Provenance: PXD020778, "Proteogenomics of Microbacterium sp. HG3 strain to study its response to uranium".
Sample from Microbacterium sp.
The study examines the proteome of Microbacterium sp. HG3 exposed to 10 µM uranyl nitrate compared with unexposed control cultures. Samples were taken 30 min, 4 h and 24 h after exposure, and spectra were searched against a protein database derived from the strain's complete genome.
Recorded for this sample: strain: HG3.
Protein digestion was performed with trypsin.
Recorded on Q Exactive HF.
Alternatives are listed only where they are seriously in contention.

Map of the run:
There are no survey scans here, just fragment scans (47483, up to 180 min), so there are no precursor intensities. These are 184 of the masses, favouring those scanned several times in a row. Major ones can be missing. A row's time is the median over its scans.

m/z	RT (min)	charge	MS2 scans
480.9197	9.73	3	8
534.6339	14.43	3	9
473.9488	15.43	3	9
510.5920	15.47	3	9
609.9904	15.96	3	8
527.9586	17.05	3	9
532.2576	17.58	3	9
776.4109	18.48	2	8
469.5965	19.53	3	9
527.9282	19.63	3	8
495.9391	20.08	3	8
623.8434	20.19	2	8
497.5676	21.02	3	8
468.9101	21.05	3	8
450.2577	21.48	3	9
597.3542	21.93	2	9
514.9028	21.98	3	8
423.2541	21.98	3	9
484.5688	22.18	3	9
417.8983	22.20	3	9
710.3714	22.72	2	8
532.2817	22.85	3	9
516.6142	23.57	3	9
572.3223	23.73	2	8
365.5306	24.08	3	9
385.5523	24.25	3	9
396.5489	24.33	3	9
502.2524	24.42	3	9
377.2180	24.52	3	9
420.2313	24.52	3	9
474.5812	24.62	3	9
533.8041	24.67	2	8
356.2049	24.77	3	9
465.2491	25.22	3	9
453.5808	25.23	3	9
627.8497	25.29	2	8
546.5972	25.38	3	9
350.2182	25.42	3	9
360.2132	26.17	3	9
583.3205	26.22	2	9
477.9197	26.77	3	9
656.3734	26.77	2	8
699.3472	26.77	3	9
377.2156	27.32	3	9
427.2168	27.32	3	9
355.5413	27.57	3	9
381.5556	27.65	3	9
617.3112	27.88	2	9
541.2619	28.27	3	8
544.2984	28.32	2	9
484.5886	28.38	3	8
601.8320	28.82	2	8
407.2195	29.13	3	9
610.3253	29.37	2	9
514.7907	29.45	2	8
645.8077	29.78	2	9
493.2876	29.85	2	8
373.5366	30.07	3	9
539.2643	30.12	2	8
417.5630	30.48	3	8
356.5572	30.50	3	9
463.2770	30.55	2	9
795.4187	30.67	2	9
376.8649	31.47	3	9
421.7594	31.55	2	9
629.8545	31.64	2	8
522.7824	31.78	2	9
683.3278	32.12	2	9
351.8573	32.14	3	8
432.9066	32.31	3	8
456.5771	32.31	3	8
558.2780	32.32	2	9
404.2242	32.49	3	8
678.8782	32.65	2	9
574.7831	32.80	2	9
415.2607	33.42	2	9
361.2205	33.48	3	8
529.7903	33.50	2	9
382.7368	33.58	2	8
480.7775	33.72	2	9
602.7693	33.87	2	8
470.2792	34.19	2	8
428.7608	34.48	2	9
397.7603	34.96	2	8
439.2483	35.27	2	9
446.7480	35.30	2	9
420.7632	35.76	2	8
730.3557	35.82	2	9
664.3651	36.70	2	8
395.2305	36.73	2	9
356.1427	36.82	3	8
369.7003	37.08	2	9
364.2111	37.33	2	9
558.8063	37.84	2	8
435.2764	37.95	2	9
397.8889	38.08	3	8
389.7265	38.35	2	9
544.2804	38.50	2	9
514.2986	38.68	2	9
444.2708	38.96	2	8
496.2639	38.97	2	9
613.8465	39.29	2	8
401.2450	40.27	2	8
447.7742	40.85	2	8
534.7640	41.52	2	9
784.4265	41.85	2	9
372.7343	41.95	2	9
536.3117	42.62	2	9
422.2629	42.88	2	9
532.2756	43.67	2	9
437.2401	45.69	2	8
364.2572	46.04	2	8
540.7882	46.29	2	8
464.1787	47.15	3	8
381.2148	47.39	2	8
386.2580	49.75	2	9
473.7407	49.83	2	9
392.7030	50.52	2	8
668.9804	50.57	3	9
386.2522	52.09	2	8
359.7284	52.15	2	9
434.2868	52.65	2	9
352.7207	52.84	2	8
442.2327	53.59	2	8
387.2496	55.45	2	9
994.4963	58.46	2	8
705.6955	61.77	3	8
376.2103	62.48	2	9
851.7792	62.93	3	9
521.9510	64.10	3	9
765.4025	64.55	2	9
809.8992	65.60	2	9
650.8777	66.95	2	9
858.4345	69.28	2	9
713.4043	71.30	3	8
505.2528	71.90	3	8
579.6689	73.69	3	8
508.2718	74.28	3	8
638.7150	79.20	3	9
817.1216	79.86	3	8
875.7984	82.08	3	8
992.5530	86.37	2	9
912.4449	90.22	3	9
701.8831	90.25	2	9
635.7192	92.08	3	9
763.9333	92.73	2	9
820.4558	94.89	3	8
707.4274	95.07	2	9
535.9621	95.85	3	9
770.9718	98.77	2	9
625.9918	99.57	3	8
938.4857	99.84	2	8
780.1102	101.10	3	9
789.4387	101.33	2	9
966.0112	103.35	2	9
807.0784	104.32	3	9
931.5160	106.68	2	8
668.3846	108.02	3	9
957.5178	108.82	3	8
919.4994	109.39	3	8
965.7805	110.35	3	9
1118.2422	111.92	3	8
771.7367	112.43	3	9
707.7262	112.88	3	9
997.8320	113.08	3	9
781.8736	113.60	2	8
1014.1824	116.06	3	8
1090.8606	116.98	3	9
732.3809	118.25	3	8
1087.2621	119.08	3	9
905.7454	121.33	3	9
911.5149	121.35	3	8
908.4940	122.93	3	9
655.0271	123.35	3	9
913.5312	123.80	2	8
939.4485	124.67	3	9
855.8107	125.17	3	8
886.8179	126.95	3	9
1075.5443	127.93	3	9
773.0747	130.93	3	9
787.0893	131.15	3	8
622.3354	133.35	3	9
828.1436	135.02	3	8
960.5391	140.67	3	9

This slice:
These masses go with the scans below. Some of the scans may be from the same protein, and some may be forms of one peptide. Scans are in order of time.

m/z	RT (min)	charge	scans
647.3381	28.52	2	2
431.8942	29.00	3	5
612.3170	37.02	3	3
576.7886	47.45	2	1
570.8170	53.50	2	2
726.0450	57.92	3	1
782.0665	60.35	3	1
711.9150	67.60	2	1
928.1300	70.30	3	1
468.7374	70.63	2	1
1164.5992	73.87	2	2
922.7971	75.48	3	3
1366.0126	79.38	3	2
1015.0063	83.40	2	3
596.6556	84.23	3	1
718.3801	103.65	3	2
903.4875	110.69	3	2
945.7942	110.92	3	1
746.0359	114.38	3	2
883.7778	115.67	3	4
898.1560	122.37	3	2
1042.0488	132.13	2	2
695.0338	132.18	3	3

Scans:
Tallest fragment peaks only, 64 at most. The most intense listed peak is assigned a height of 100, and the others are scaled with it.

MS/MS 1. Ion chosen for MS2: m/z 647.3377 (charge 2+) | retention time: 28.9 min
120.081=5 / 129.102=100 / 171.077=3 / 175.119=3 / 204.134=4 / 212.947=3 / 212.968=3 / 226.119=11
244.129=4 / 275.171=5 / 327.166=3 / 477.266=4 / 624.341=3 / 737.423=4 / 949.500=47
Fragment annotation:
y2 +GK	204.134
y3 +A	275.171
y5 +TT	477.266
y6 +F	624.341
y7 +L	737.423
y9 +PD	949.500
y1-H2O	129.102
b3-H2O	327.166
immonium F	120.081
Possible sequences:
- TDKPDLFTTAGK (very strong, 99%)
Source protein: Acyl-CoA carboxylase subunit beta (PWF71_05670, A0AAJ5VDB9, Microbacterium maritypicum)

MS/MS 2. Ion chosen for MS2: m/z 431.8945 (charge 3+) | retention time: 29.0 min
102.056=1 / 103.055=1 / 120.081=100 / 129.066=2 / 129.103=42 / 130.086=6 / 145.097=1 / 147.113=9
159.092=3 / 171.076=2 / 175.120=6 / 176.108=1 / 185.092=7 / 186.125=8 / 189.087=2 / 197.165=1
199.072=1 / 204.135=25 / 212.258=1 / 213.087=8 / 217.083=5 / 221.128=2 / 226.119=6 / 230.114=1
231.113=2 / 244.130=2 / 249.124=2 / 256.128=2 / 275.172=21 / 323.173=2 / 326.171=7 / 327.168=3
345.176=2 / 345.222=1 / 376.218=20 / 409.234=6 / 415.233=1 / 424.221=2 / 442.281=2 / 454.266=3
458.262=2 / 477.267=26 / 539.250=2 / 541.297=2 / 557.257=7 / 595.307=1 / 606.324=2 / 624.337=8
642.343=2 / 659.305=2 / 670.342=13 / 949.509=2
The same neutral mass as scan 1, in a different charge state and at about the same time. Recurring here: scan 1's y2, y3, y5, y6 and y9.
Fragment annotation:
y1 +K	147.113
y2 +G	204.135
y3 +A	275.172
y4 +T	376.218
y5 +T	477.267
y6 +F	624.337
y9 +PDL	949.509
b2 +TD	217.083
b3 +K	345.176
b5 +PD	557.257
b6 +L	670.342
y1-H2O	129.103
y1-NH3	130.086
y2-H2O	186.125
y6-H2O	606.324
b2-H2O	199.072
b3-H2O	327.168
b4-H2O	424.221
b5-H2O	539.250
a2	189.087
a6	642.343
int(AG)	129.066
int(PD-CO)	185.092
int(PD)	213.087
int(FT-CO)	221.128
int(TAG)	230.114
int(FT-H2O)	231.113
int(DK)	244.130
int(FT)	249.124
int(PDL)	326.171
int(KPDL)	454.266
immonium F	120.081
Possible sequences:
- TDKPDLFTTAGK (very strong, 99%)
Source protein: Acyl-CoA carboxylase subunit beta (PWF71_05670, A0AAJ5VDB9, Microbacterium maritypicum)

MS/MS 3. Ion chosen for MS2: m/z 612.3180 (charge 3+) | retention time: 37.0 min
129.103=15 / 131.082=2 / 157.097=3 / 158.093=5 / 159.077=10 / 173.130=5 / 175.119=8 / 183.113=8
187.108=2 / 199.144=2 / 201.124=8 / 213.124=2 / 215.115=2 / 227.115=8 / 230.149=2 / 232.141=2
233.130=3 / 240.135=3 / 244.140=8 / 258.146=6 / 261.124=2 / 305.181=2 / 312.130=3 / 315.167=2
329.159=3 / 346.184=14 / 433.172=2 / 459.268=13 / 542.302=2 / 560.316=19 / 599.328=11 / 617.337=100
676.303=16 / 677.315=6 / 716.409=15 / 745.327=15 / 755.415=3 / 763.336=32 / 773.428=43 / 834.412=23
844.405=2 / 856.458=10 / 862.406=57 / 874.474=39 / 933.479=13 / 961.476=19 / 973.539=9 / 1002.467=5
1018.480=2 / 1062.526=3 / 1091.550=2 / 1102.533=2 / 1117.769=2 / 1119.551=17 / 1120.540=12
Fragment annotation:
y1 +R	175.119
y2 +G	232.141
y3 +N	346.184
y4 +I	459.268
y5 +T	560.316
y6 +G	617.337
y7 +V	716.409
y8 +G	773.428
y9 +T	874.474
y10 +V	973.539
b2 +SR	244.140
b6	676.303
b7 +S	763.336
b8 +V	862.406
b9 +V	961.476
b10 +T	1062.526
b11 +G	1119.551
y1-NH3	158.093
y2-NH3	215.115
y3-NH3	329.159
y5-H2O	542.302
y6-H2O	599.328
y8-H2O	755.415
y9-H2O	856.458
b2-NH3	227.115
b7-H2O	745.327
a8	834.412
a9	933.479
a11	1091.550
int(GV-CO)	129.103
int(TG-CO)	131.082
int(GV)	157.097
int(TG)	159.077
int(VT-CO)	173.130
int(VT-H2O)	183.113
int(SV)	187.108
int(VV)	199.144
int(VT)	201.124
int(PY-CO)	233.130
int(VTG-H2O)	240.135
int(VTG)	258.146
int(PY)	261.124
int(TGVG)	315.167
int(PYGD)	433.172
Possible sequences:
- SRPYGDSVVTGVGTINGR (very strong, 99%)
Source protein: Acyl-CoA carboxylase subunit beta (PWF71_05670, A0AAJ5VDB9, Microbacterium maritypicum)

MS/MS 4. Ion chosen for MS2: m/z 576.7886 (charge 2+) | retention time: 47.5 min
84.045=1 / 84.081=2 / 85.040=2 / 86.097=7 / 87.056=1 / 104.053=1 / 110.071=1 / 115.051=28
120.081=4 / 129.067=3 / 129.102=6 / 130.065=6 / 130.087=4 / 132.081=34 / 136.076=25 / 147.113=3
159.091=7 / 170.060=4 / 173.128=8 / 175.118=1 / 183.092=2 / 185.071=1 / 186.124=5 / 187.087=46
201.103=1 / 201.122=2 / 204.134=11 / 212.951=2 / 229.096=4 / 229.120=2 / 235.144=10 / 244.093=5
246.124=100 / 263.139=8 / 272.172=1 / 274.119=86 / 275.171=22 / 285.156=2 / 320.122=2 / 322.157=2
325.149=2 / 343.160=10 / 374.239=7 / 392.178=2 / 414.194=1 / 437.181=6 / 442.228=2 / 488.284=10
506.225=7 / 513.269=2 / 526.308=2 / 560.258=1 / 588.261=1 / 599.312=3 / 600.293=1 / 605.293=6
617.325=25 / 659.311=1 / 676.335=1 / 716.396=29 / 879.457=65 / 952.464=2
Fragment annotation:
y1 +K	147.113
y2 +G	204.134
y3 +A	275.171
y4 +V	374.239
y5 +N	488.284
y6 +E	617.325
y7 +V	716.396
y8 +Y	879.457
b2 +SW	274.119
b3 +Y	437.181
y1-H2O	129.102
y1-NH3	130.087
y2-H2O	186.124
y6-H2O	599.312
y6-NH3	600.293
a2	246.124
int(AG)	129.067
int(VE-CO)	201.122
int(VE)	229.120
int(YV-CO)	235.144
int(EN)	244.093
int(YV)	263.139
int(NVA)	285.156
int(VEN-H2O)	325.149
int(VEN)	343.160
int(VENV)	442.228
int(YVEN)	506.225
immonium E-H2O	84.045
immonium K-NH3	84.081
immonium N	87.056
immonium Y	136.076
immonium W	159.091
Possible sequences:
- SWYVENVAGK (very strong, 99%)

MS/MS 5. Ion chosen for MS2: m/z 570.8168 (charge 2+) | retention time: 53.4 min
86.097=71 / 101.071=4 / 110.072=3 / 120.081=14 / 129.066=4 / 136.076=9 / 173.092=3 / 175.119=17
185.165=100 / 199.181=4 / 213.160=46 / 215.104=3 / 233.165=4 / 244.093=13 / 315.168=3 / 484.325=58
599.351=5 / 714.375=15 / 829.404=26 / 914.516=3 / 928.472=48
Fragment annotation:
y1 +R	175.119
y4 +PLV	484.325
y5 +D	599.351
y6 +D	714.375
y7 +D	829.404
y8 +V	928.472
b2 +VI	213.160
a2	185.165
int(VD)	215.104
immonium L/I	86.097
Possible sequences:
- VIVDDDPLVR (very strong, 99%)
Source protein: DNA-binding response regulator (MLI01_31300, A0A4Y4B8N9, Microbacterium maritypicum)

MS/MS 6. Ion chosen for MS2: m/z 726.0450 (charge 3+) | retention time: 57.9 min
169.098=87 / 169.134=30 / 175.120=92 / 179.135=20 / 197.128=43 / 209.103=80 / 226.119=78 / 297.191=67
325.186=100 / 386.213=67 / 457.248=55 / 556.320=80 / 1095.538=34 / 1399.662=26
Fragment annotation:
y1 +R	175.120
y3 +PN	386.213
y4 +A	457.248
y5 +V	556.320
y10	1095.538
b2 +VP	197.128
b4 +AG	325.186
a2	169.134
a4	297.191
int(PA)	169.098
int(PAG)	226.119
Possible sequences:
- VPAGVGVVVTSDHGMVDVAPNR (strong, 90%)

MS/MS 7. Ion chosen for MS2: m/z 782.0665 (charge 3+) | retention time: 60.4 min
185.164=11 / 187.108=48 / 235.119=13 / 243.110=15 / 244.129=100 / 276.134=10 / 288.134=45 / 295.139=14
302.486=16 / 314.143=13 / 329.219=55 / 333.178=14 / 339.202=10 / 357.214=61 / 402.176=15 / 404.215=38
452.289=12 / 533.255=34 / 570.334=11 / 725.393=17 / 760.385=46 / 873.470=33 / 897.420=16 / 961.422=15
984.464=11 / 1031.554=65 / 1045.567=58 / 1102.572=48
Fragment annotation:
y3 +GEK	333.178
y4 +A	404.215
y5 +E	533.255
y7 +NI	760.385
y8 +L	873.470
y11 +AGT	1102.572
b2 +SV	187.108
b3 +G	244.129
b4 +I	357.214
b4-H2O	339.202
b5-H2O	452.289
a4	329.219
int(NQ)	243.110
Possible sequences:
- SVGIIANQPSQM[+15.9949]AGTLNIEAGEK (strong, 90%)
Source protein: Acyl-CoA carboxylase subunit beta (PWF71_05670, A0AAJ5VDB9, Microbacterium maritypicum)

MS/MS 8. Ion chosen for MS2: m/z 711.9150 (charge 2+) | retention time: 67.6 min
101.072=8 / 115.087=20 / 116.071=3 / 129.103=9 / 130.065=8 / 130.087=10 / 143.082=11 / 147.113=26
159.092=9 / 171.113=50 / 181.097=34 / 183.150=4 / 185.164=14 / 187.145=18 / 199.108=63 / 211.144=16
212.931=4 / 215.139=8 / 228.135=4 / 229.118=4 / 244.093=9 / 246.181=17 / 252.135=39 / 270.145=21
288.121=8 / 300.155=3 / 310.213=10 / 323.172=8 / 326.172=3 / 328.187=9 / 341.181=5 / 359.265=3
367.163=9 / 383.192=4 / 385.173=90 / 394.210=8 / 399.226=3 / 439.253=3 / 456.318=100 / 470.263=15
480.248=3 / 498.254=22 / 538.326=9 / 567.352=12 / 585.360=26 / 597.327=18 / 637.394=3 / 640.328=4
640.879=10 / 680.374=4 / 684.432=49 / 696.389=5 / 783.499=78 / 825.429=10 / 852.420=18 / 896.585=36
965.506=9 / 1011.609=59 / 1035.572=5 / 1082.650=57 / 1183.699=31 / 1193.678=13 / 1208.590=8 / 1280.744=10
Fragment annotation:
y1 +K	147.113
y2 +V	246.181
y3 +L	359.265
y4 +P	456.318
y5 +E	585.360
y6 +V	684.432
y7 +V	783.499
y8 +I	896.585
y9 +D	1011.609
y10 +A	1082.650
y11 +T	1183.699
y12 +P	1280.744
y12^2	640.879
b2 +AA	143.082
b4 +PT	341.181
b7 +ADI	640.328
y1-H2O	129.103
y1-NH3	130.087
y5-H2O	567.352
b4-H2O	323.172
b5-H2O	394.210
a2	115.087
int(PT-CO)	171.113
int(PT-H2O)	181.097
int(PL-CO)	183.150
int(PT)	199.108
int(PL)	211.144
int(DI)	229.118
int(APT-H2O)	252.135
int(APT)	270.145
int(TAD)	288.121
int(ADI)	300.155
int(PLV)	310.213
int(VEP)	326.172
int(DIV)	328.187
int(PTAD)	385.173
int(ADIV)	399.226
int(VEPL)	439.253
int(PTADI)	498.254
int(PTADIV)	597.327
Possible sequences:
- AAPTADIVVEPLVK (very strong, 99%)
Further peaks fit a co-eluting peptide: TLDQIGDTFGVTR, charge 2, m/z 711.87; its peaks: b2 215.139, y6 680.374, y8 852.420, y9 965.506, y11 1208.590

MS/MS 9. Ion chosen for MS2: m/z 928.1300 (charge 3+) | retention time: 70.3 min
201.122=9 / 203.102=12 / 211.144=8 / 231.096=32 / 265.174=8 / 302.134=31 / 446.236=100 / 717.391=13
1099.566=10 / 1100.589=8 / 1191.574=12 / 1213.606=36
Fragment annotation:
y4	446.236
y7 +TGI	717.391
y11	1099.566
y12 +N	1213.606
int(VT)	201.122
int(PI)	211.144
Possible sequences:
- M[+15.9949]LNGLHDVTDGTVTVNGDPITGIPSSR (weak, 60%)

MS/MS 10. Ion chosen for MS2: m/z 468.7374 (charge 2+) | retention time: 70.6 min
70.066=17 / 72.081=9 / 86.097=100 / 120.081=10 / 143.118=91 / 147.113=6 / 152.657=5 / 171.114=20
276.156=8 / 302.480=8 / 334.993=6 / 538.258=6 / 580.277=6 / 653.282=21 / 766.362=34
Fragment annotation:
y1 +K	147.113
y2 +E	276.156
y4 +DF	538.258
y5 +D	653.282
y6 +L	766.362
b2 +GL	171.114
a2	143.118
immonium L/I	86.097
immonium F	120.081
Possible sequences:
- GLLDDFEK (very strong, 99%)
Source protein: Sugar ABC transporter substrate-binding protein (F6W70_01485, A0AAD3ZYM7, Microbacterium maritypicum)

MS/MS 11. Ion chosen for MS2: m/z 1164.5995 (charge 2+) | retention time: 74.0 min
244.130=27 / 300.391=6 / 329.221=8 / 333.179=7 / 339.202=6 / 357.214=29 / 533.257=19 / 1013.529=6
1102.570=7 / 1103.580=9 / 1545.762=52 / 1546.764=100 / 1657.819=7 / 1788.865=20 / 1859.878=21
Relative to scan 7, the neutral mass is about 15.99 Da lighter. Recurring here: that scan's b3, b4, y3, y5 and y11.
Fragment annotation:
y3 +GEK	333.179
y5 +EA	533.257
y11	1102.570
y15	1545.762
b3 +SVG	244.130
b4 +I	357.214
y10-H2O	1013.529
b4-H2O	339.202
a4	329.221
y11 isotope	1103.580
Possible sequences:
- SVGIIANQPSQMAGTLNIEAGEK (strong, 90%)
Source protein: Acyl-CoA carboxylase subunit beta (PWF71_05670, A0AAJ5VDB9, Microbacterium maritypicum)

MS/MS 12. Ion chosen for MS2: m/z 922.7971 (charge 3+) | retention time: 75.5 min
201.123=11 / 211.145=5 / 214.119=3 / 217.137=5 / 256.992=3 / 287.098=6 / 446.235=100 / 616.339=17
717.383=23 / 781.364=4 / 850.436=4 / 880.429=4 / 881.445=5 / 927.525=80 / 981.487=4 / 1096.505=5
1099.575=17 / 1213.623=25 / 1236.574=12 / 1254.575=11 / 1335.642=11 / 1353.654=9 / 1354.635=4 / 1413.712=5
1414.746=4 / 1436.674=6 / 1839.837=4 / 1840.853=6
Fragment annotation:
y4	446.235
y6 +GI	616.339
y7 +T	717.383
y9 +PI	927.525
y11 +GD	1099.575
y12 +N	1213.623
y14 +TV	1413.712
b7	781.364
b8 +V	880.429
b9 +T	981.487
b10 +D	1096.505
b12 +GT	1254.575
b13 +V	1353.654
b18	1839.837
b12-H2O	1236.574
b13-H2O	1335.642
b14-H2O	1436.674
a2	217.137
int(VT)	201.123
int(PI)	211.145
int(VN)	214.119
int(NGD)	287.098
b18 isotope	1840.853
Possible sequences:
- MLNGLHDVTDGTVTVNGDPITGIPSSR (strong, 90%)

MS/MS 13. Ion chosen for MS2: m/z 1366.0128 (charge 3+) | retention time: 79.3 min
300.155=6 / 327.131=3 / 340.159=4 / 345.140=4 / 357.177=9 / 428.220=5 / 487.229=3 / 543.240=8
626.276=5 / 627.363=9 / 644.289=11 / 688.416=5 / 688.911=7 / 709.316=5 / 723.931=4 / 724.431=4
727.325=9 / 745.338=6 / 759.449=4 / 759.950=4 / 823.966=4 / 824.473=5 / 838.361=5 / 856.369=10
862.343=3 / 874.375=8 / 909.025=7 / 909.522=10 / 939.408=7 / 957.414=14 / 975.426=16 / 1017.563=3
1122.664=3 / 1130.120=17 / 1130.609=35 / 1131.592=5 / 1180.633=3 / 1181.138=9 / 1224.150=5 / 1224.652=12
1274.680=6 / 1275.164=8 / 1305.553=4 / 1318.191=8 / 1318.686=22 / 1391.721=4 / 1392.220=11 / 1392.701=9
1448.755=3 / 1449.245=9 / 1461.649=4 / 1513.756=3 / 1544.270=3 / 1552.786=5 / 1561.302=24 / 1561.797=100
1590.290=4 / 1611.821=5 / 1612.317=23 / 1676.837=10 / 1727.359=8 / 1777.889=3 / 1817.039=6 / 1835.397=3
Fragment annotation:
y7	627.363
y12	1122.664
y14^2 +PR	688.416
y15^2 +A	723.931
y16^2 +A	759.449
y17^2 +E	823.966
y19 +AV	1817.039
y19^2	909.025
y23^2	1130.120
y24^2 +T	1180.633
y25^2 +S	1224.150
y26^2 +T	1274.680
y27^2 +S	1318.191
y28^2 +F	1391.721
y29^2 +N	1448.755
y31^2 +PQ	1561.302
y32^2 +T	1611.821
b3 +ADI	300.155
b5 +QD	543.240
b6 +T	644.289
b7 +T	745.338
b8 +E	874.375
b9 +T	975.426
b13	1461.649
y10-NH3	909.522
y31-NH3^2	1552.786
b6-H2O	626.276
b7-H2O	727.325
b8-H2O	856.369
b9-H2O	957.414
int(QDT-H2O)	327.131
int(QDT)	345.140
int(DIQ)	357.177
int(PQNF)	487.229
y15^2 isotope	724.431
y16^2 isotope	759.950
y17^2 isotope	824.473
y24^2 isotope	1181.138
y25^2 isotope	1224.652
y27^2 isotope	1318.686
y28^2 isotope	1392.220
y29^2 isotope	1449.245
Possible sequences:
- ADIQDTTETPQNFSTSTPETDAVEAAPRPVLSVPGAAVGR (very strong, 99%)

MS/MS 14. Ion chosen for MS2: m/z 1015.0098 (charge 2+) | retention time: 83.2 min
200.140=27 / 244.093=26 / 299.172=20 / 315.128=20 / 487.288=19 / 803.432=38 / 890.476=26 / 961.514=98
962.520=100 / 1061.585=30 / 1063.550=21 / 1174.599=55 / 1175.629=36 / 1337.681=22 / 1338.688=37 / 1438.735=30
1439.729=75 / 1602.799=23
Fragment annotation:
y7	803.432
y8 +S	890.476
y9 +A	961.514
y12 +YNV	1337.681
y13 +T	1438.735
b3 +LAN	299.172
int(NE)	244.093
int(ANE)	315.128
y9 isotope	962.520
Possible sequences:
- LANEYTYNVASPFLAAER (strong, 90%)
Source protein: Acyl-CoA carboxylase subunit beta (PWF71_05670, A0AAJ5VDB9, Microbacterium maritypicum)

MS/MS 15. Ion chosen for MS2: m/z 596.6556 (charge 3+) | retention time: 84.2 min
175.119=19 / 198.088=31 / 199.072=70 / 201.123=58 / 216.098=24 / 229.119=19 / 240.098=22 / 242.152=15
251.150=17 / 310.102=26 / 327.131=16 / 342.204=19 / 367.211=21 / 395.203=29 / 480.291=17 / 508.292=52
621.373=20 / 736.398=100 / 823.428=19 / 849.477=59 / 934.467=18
Fragment annotation: -
Possible sequences: none found

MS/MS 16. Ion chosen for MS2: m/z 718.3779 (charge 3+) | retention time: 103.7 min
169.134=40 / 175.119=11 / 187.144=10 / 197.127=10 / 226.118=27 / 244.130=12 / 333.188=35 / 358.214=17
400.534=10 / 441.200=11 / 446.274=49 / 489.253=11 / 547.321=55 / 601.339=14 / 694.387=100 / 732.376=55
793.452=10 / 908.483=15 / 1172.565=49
Fragment annotation: -
Possible sequences: no confident match

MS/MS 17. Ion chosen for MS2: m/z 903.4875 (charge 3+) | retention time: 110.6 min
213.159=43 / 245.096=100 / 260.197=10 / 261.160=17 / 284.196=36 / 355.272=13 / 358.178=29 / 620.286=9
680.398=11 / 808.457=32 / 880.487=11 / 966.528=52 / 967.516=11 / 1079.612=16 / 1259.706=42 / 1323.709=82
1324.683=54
Fragment annotation:
y2 +LK	260.197
y6	680.398
y8 +GA	808.457
y10 +SA	966.528
y11 +L	1079.612
y13 +PM[+15.9949]	1323.709
b2 +VL	213.159
b3 +A	284.196
y3-H2O	355.272
y13-CH4SO	1259.706
int(PM[+15.9949])	245.096
int(LPM[+15.9949])	358.178
Possible sequences:
- VLAVTTLDGSDTVLPM[+15.9949]LSAGASGYLLK (strong, 90%)
Source protein: DNA-binding response regulator (MLI01_31300, A0A4Y4B8N9, Microbacterium maritypicum)

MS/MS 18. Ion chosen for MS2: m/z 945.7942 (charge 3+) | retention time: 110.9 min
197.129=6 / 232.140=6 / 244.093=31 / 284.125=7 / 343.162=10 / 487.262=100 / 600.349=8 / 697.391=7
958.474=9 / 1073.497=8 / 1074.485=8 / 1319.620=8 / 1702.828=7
Fragment annotation:
y2 +GR	232.140
y5 +PGT	487.262
y6 +I	600.349
b2 +DQ	244.093
b3 +V	343.162
b7	697.391
int(PDA)	284.125
Possible sequences:
- DQVVAALAADYPDAVFVDQDEIPGTGR as its M+3 isotope (weak, 45%)
- DQVVAALAADYPDAVFVDQ[+0.9840]DEIPGTGR as its M+2 isotope (very weak, 15%)
The extra dalton could be deamidation or an isotope peak.

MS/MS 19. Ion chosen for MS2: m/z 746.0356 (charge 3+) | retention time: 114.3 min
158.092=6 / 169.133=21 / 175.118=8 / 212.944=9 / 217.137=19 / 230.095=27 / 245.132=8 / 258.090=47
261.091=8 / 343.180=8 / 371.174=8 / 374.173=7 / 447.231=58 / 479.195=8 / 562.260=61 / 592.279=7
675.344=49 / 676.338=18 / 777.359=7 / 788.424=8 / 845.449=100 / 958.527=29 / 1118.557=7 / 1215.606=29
Fragment annotation:
y1 +R	175.118
y5	447.231
y6 +D	562.260
y7 +L	675.344
y8 +I	788.424
y9 +G	845.449
y10 +I	958.527
y12 +PC[+57.0215]	1215.606
b2 +IM	245.132
b3 +E	374.173
b5 +FA	592.279
y1-NH3	158.092
a2	217.137
int(PC[+57.0215]-CO)	230.095
int(PC[+57.0215])	258.090
int(ME)	261.091
int(PC[+57.0215]I)	371.174
int(MEFA)	479.195
Possible sequences:
- IMEFALAGGMPC[+57.0215]IGILDSGGAR (weak, 50%)
- IMEFAIAGGMPC[+57.0215]IGILDSGGAR (weak, 50%)
Mass alone cannot separate the I and L versions.
Source protein: Acyl-CoA carboxylase subunit beta (PWF71_05670, A0AAJ5VDB9, Microbacterium maritypicum)

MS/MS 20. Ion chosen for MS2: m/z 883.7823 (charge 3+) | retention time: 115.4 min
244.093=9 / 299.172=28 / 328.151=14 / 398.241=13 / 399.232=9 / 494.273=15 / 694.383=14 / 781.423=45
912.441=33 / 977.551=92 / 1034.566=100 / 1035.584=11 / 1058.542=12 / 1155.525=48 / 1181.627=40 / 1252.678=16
Fragment annotation:
y4	494.273
y6 +SI	694.383
y7 +S	781.423
y9 +PV	977.551
y10 +G	1034.566
y11 +F	1181.627
y12 +A	1252.678
b9	912.441
b11 +NE	1155.525
int(NE)	244.093
Possible sequences:
- FPDPTSPAVNEIEAFGPVSSIVGYR (strong, 90%)

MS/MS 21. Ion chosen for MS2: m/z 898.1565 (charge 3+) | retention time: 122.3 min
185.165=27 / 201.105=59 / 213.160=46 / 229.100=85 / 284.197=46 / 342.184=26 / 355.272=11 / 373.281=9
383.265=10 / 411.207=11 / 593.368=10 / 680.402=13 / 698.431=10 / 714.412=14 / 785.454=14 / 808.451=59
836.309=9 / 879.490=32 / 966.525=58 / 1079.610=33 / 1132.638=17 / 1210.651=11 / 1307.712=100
Compared with scan 17, this peptide measures about 15.99 Da lighter. The peaks in common include that scan's b2, b3, y6, y8, y10 and y11. Moved by the same mass: scan 17's y13 to 1307.712.
Fragment annotation:
y3 +LLK	373.281
y5 +GY	593.368
y6 +S	680.402
y8 +GA	808.451
y9 +A	879.490
y10 +S	966.525
y11 +L	1079.610
y12 +M	1210.651
y13 +P	1307.712
b2 +VL	213.160
b3 +A	284.197
b4 +V	383.265
y3-H2O	355.272
a2	185.165
int(PM-CO)	201.105
int(PM)	229.100
int(LPM)	342.184
Possible sequences:
- VLAVTTLDGSDTVLPMLSAGASGYLLK (very strong, 99%)
Source protein: DNA-binding response regulator (MLI01_31300, A0A4Y4B8N9, Microbacterium maritypicum)

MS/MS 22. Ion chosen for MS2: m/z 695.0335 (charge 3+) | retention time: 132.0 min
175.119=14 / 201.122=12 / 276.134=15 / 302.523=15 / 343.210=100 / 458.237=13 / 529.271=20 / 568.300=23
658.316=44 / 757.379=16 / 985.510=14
Fragment annotation:
y1 +R	175.119
y3 +PA	343.210
y4 +D	458.237
y5 +A	529.271
y6 +E	658.316
y7 +V	757.379
b3 +AGF	276.134
b9	985.510
int(PEILD)	568.300
Possible sequences:
- AGFIWAPEILDIVEADPAR (strong, 90%)

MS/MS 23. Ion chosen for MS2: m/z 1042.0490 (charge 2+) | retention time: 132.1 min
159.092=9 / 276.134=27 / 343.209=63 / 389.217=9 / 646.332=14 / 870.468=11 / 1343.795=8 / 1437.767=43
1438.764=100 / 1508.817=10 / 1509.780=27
Fragment annotation:
y3 +PAR	343.209
y8	870.468
y13	1437.767
y14 +A	1508.817
b3 +AGF	276.134
b4 +I	389.217
b6 +WA	646.332
immonium W	159.092
Possible sequences:
- AGFIWAPEILDIVEADPAR (strong, 90%)

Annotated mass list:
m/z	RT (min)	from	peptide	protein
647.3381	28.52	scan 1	TDKPDLFTTAGK	Acyl-CoA carboxylase subunit beta (A0AAJ5VDB9)
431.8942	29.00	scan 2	TDKPDLFTTAGK	Acyl-CoA carboxylase subunit beta (A0AAJ5VDB9)
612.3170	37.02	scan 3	SRPYGDSVVTGVGTINGR	Acyl-CoA carboxylase subunit beta (A0AAJ5VDB9)
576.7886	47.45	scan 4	SWYVENVAGK	-
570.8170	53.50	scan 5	VIVDDDPLVR	DNA-binding response regulator (A0A4Y4B8N9)
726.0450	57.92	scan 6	VPAGVGVVVTSDHGMVDVAPNR	-
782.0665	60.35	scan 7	SVGIIANQPSQM[+15.9949]AGTLNIEAGEK	Acyl-CoA carboxylase subunit beta (A0AAJ5VDB9)
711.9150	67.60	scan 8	AAPTADIVVEPLVK	-
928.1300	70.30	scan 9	M[+15.9949]LNGLHDVTDGTVTVNGDPITGIPSSR (uncertain)	-
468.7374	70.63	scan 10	GLLDDFEK	Sugar ABC transporter substrate-binding protein (A0AAD3ZYM7)
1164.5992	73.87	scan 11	SVGIIANQPSQMAGTLNIEAGEK	Acyl-CoA carboxylase subunit beta (A0AAJ5VDB9)
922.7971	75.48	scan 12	MLNGLHDVTDGTVTVNGDPITGIPSSR	-
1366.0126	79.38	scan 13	ADIQDTTETPQNFSTSTPETDAVEAAPRPVLSVPGAAVGR	-
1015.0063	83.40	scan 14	LANEYTYNVASPFLAAER	Acyl-CoA carboxylase subunit beta (A0AAJ5VDB9)
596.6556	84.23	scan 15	not assigned	-
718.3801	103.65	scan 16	not assigned	-
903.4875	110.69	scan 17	VLAVTTLDGSDTVLPM[+15.9949]LSAGASGYLLK	DNA-binding response regulator (A0A4Y4B8N9)
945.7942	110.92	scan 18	DQVVAALAADYPDAVFVDQDEIPGTGR as its M+3 isotope (only a guess)	-
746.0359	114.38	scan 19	IMEFALAGGMPC[+57.0215]IGILDSGGAR (I or L uncertain)	Acyl-CoA carboxylase subunit beta (A0AAJ5VDB9)
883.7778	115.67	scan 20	FPDPTSPAVNEIEAFGPVSSIVGYR	-
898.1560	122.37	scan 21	VLAVTTLDGSDTVLPMLSAGASGYLLK	DNA-binding response regulator (A0A4Y4B8N9)
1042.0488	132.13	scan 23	AGFIWAPEILDIVEADPAR	-
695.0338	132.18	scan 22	AGFIWAPEILDIVEADPAR	-

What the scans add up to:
- Scans 1, 2, 3, 7, 11, 14 and 19: 5 peptides of Acyl-CoA carboxylase subunit beta (PWF71_05670, A0AAJ5VDB9, Microbacterium maritypicum). These scans cover residues 5-16, 79-96, 123-144, 332-354 and 475-492 of its 532 residues.
- Scans 5, 17 and 21: 2 peptides of DNA-binding response regulator (MLI01_31300, A0A4Y4B8N9, Microbacterium maritypicum). These scans cover residues 7-16 and 80-106 of its 218 residues.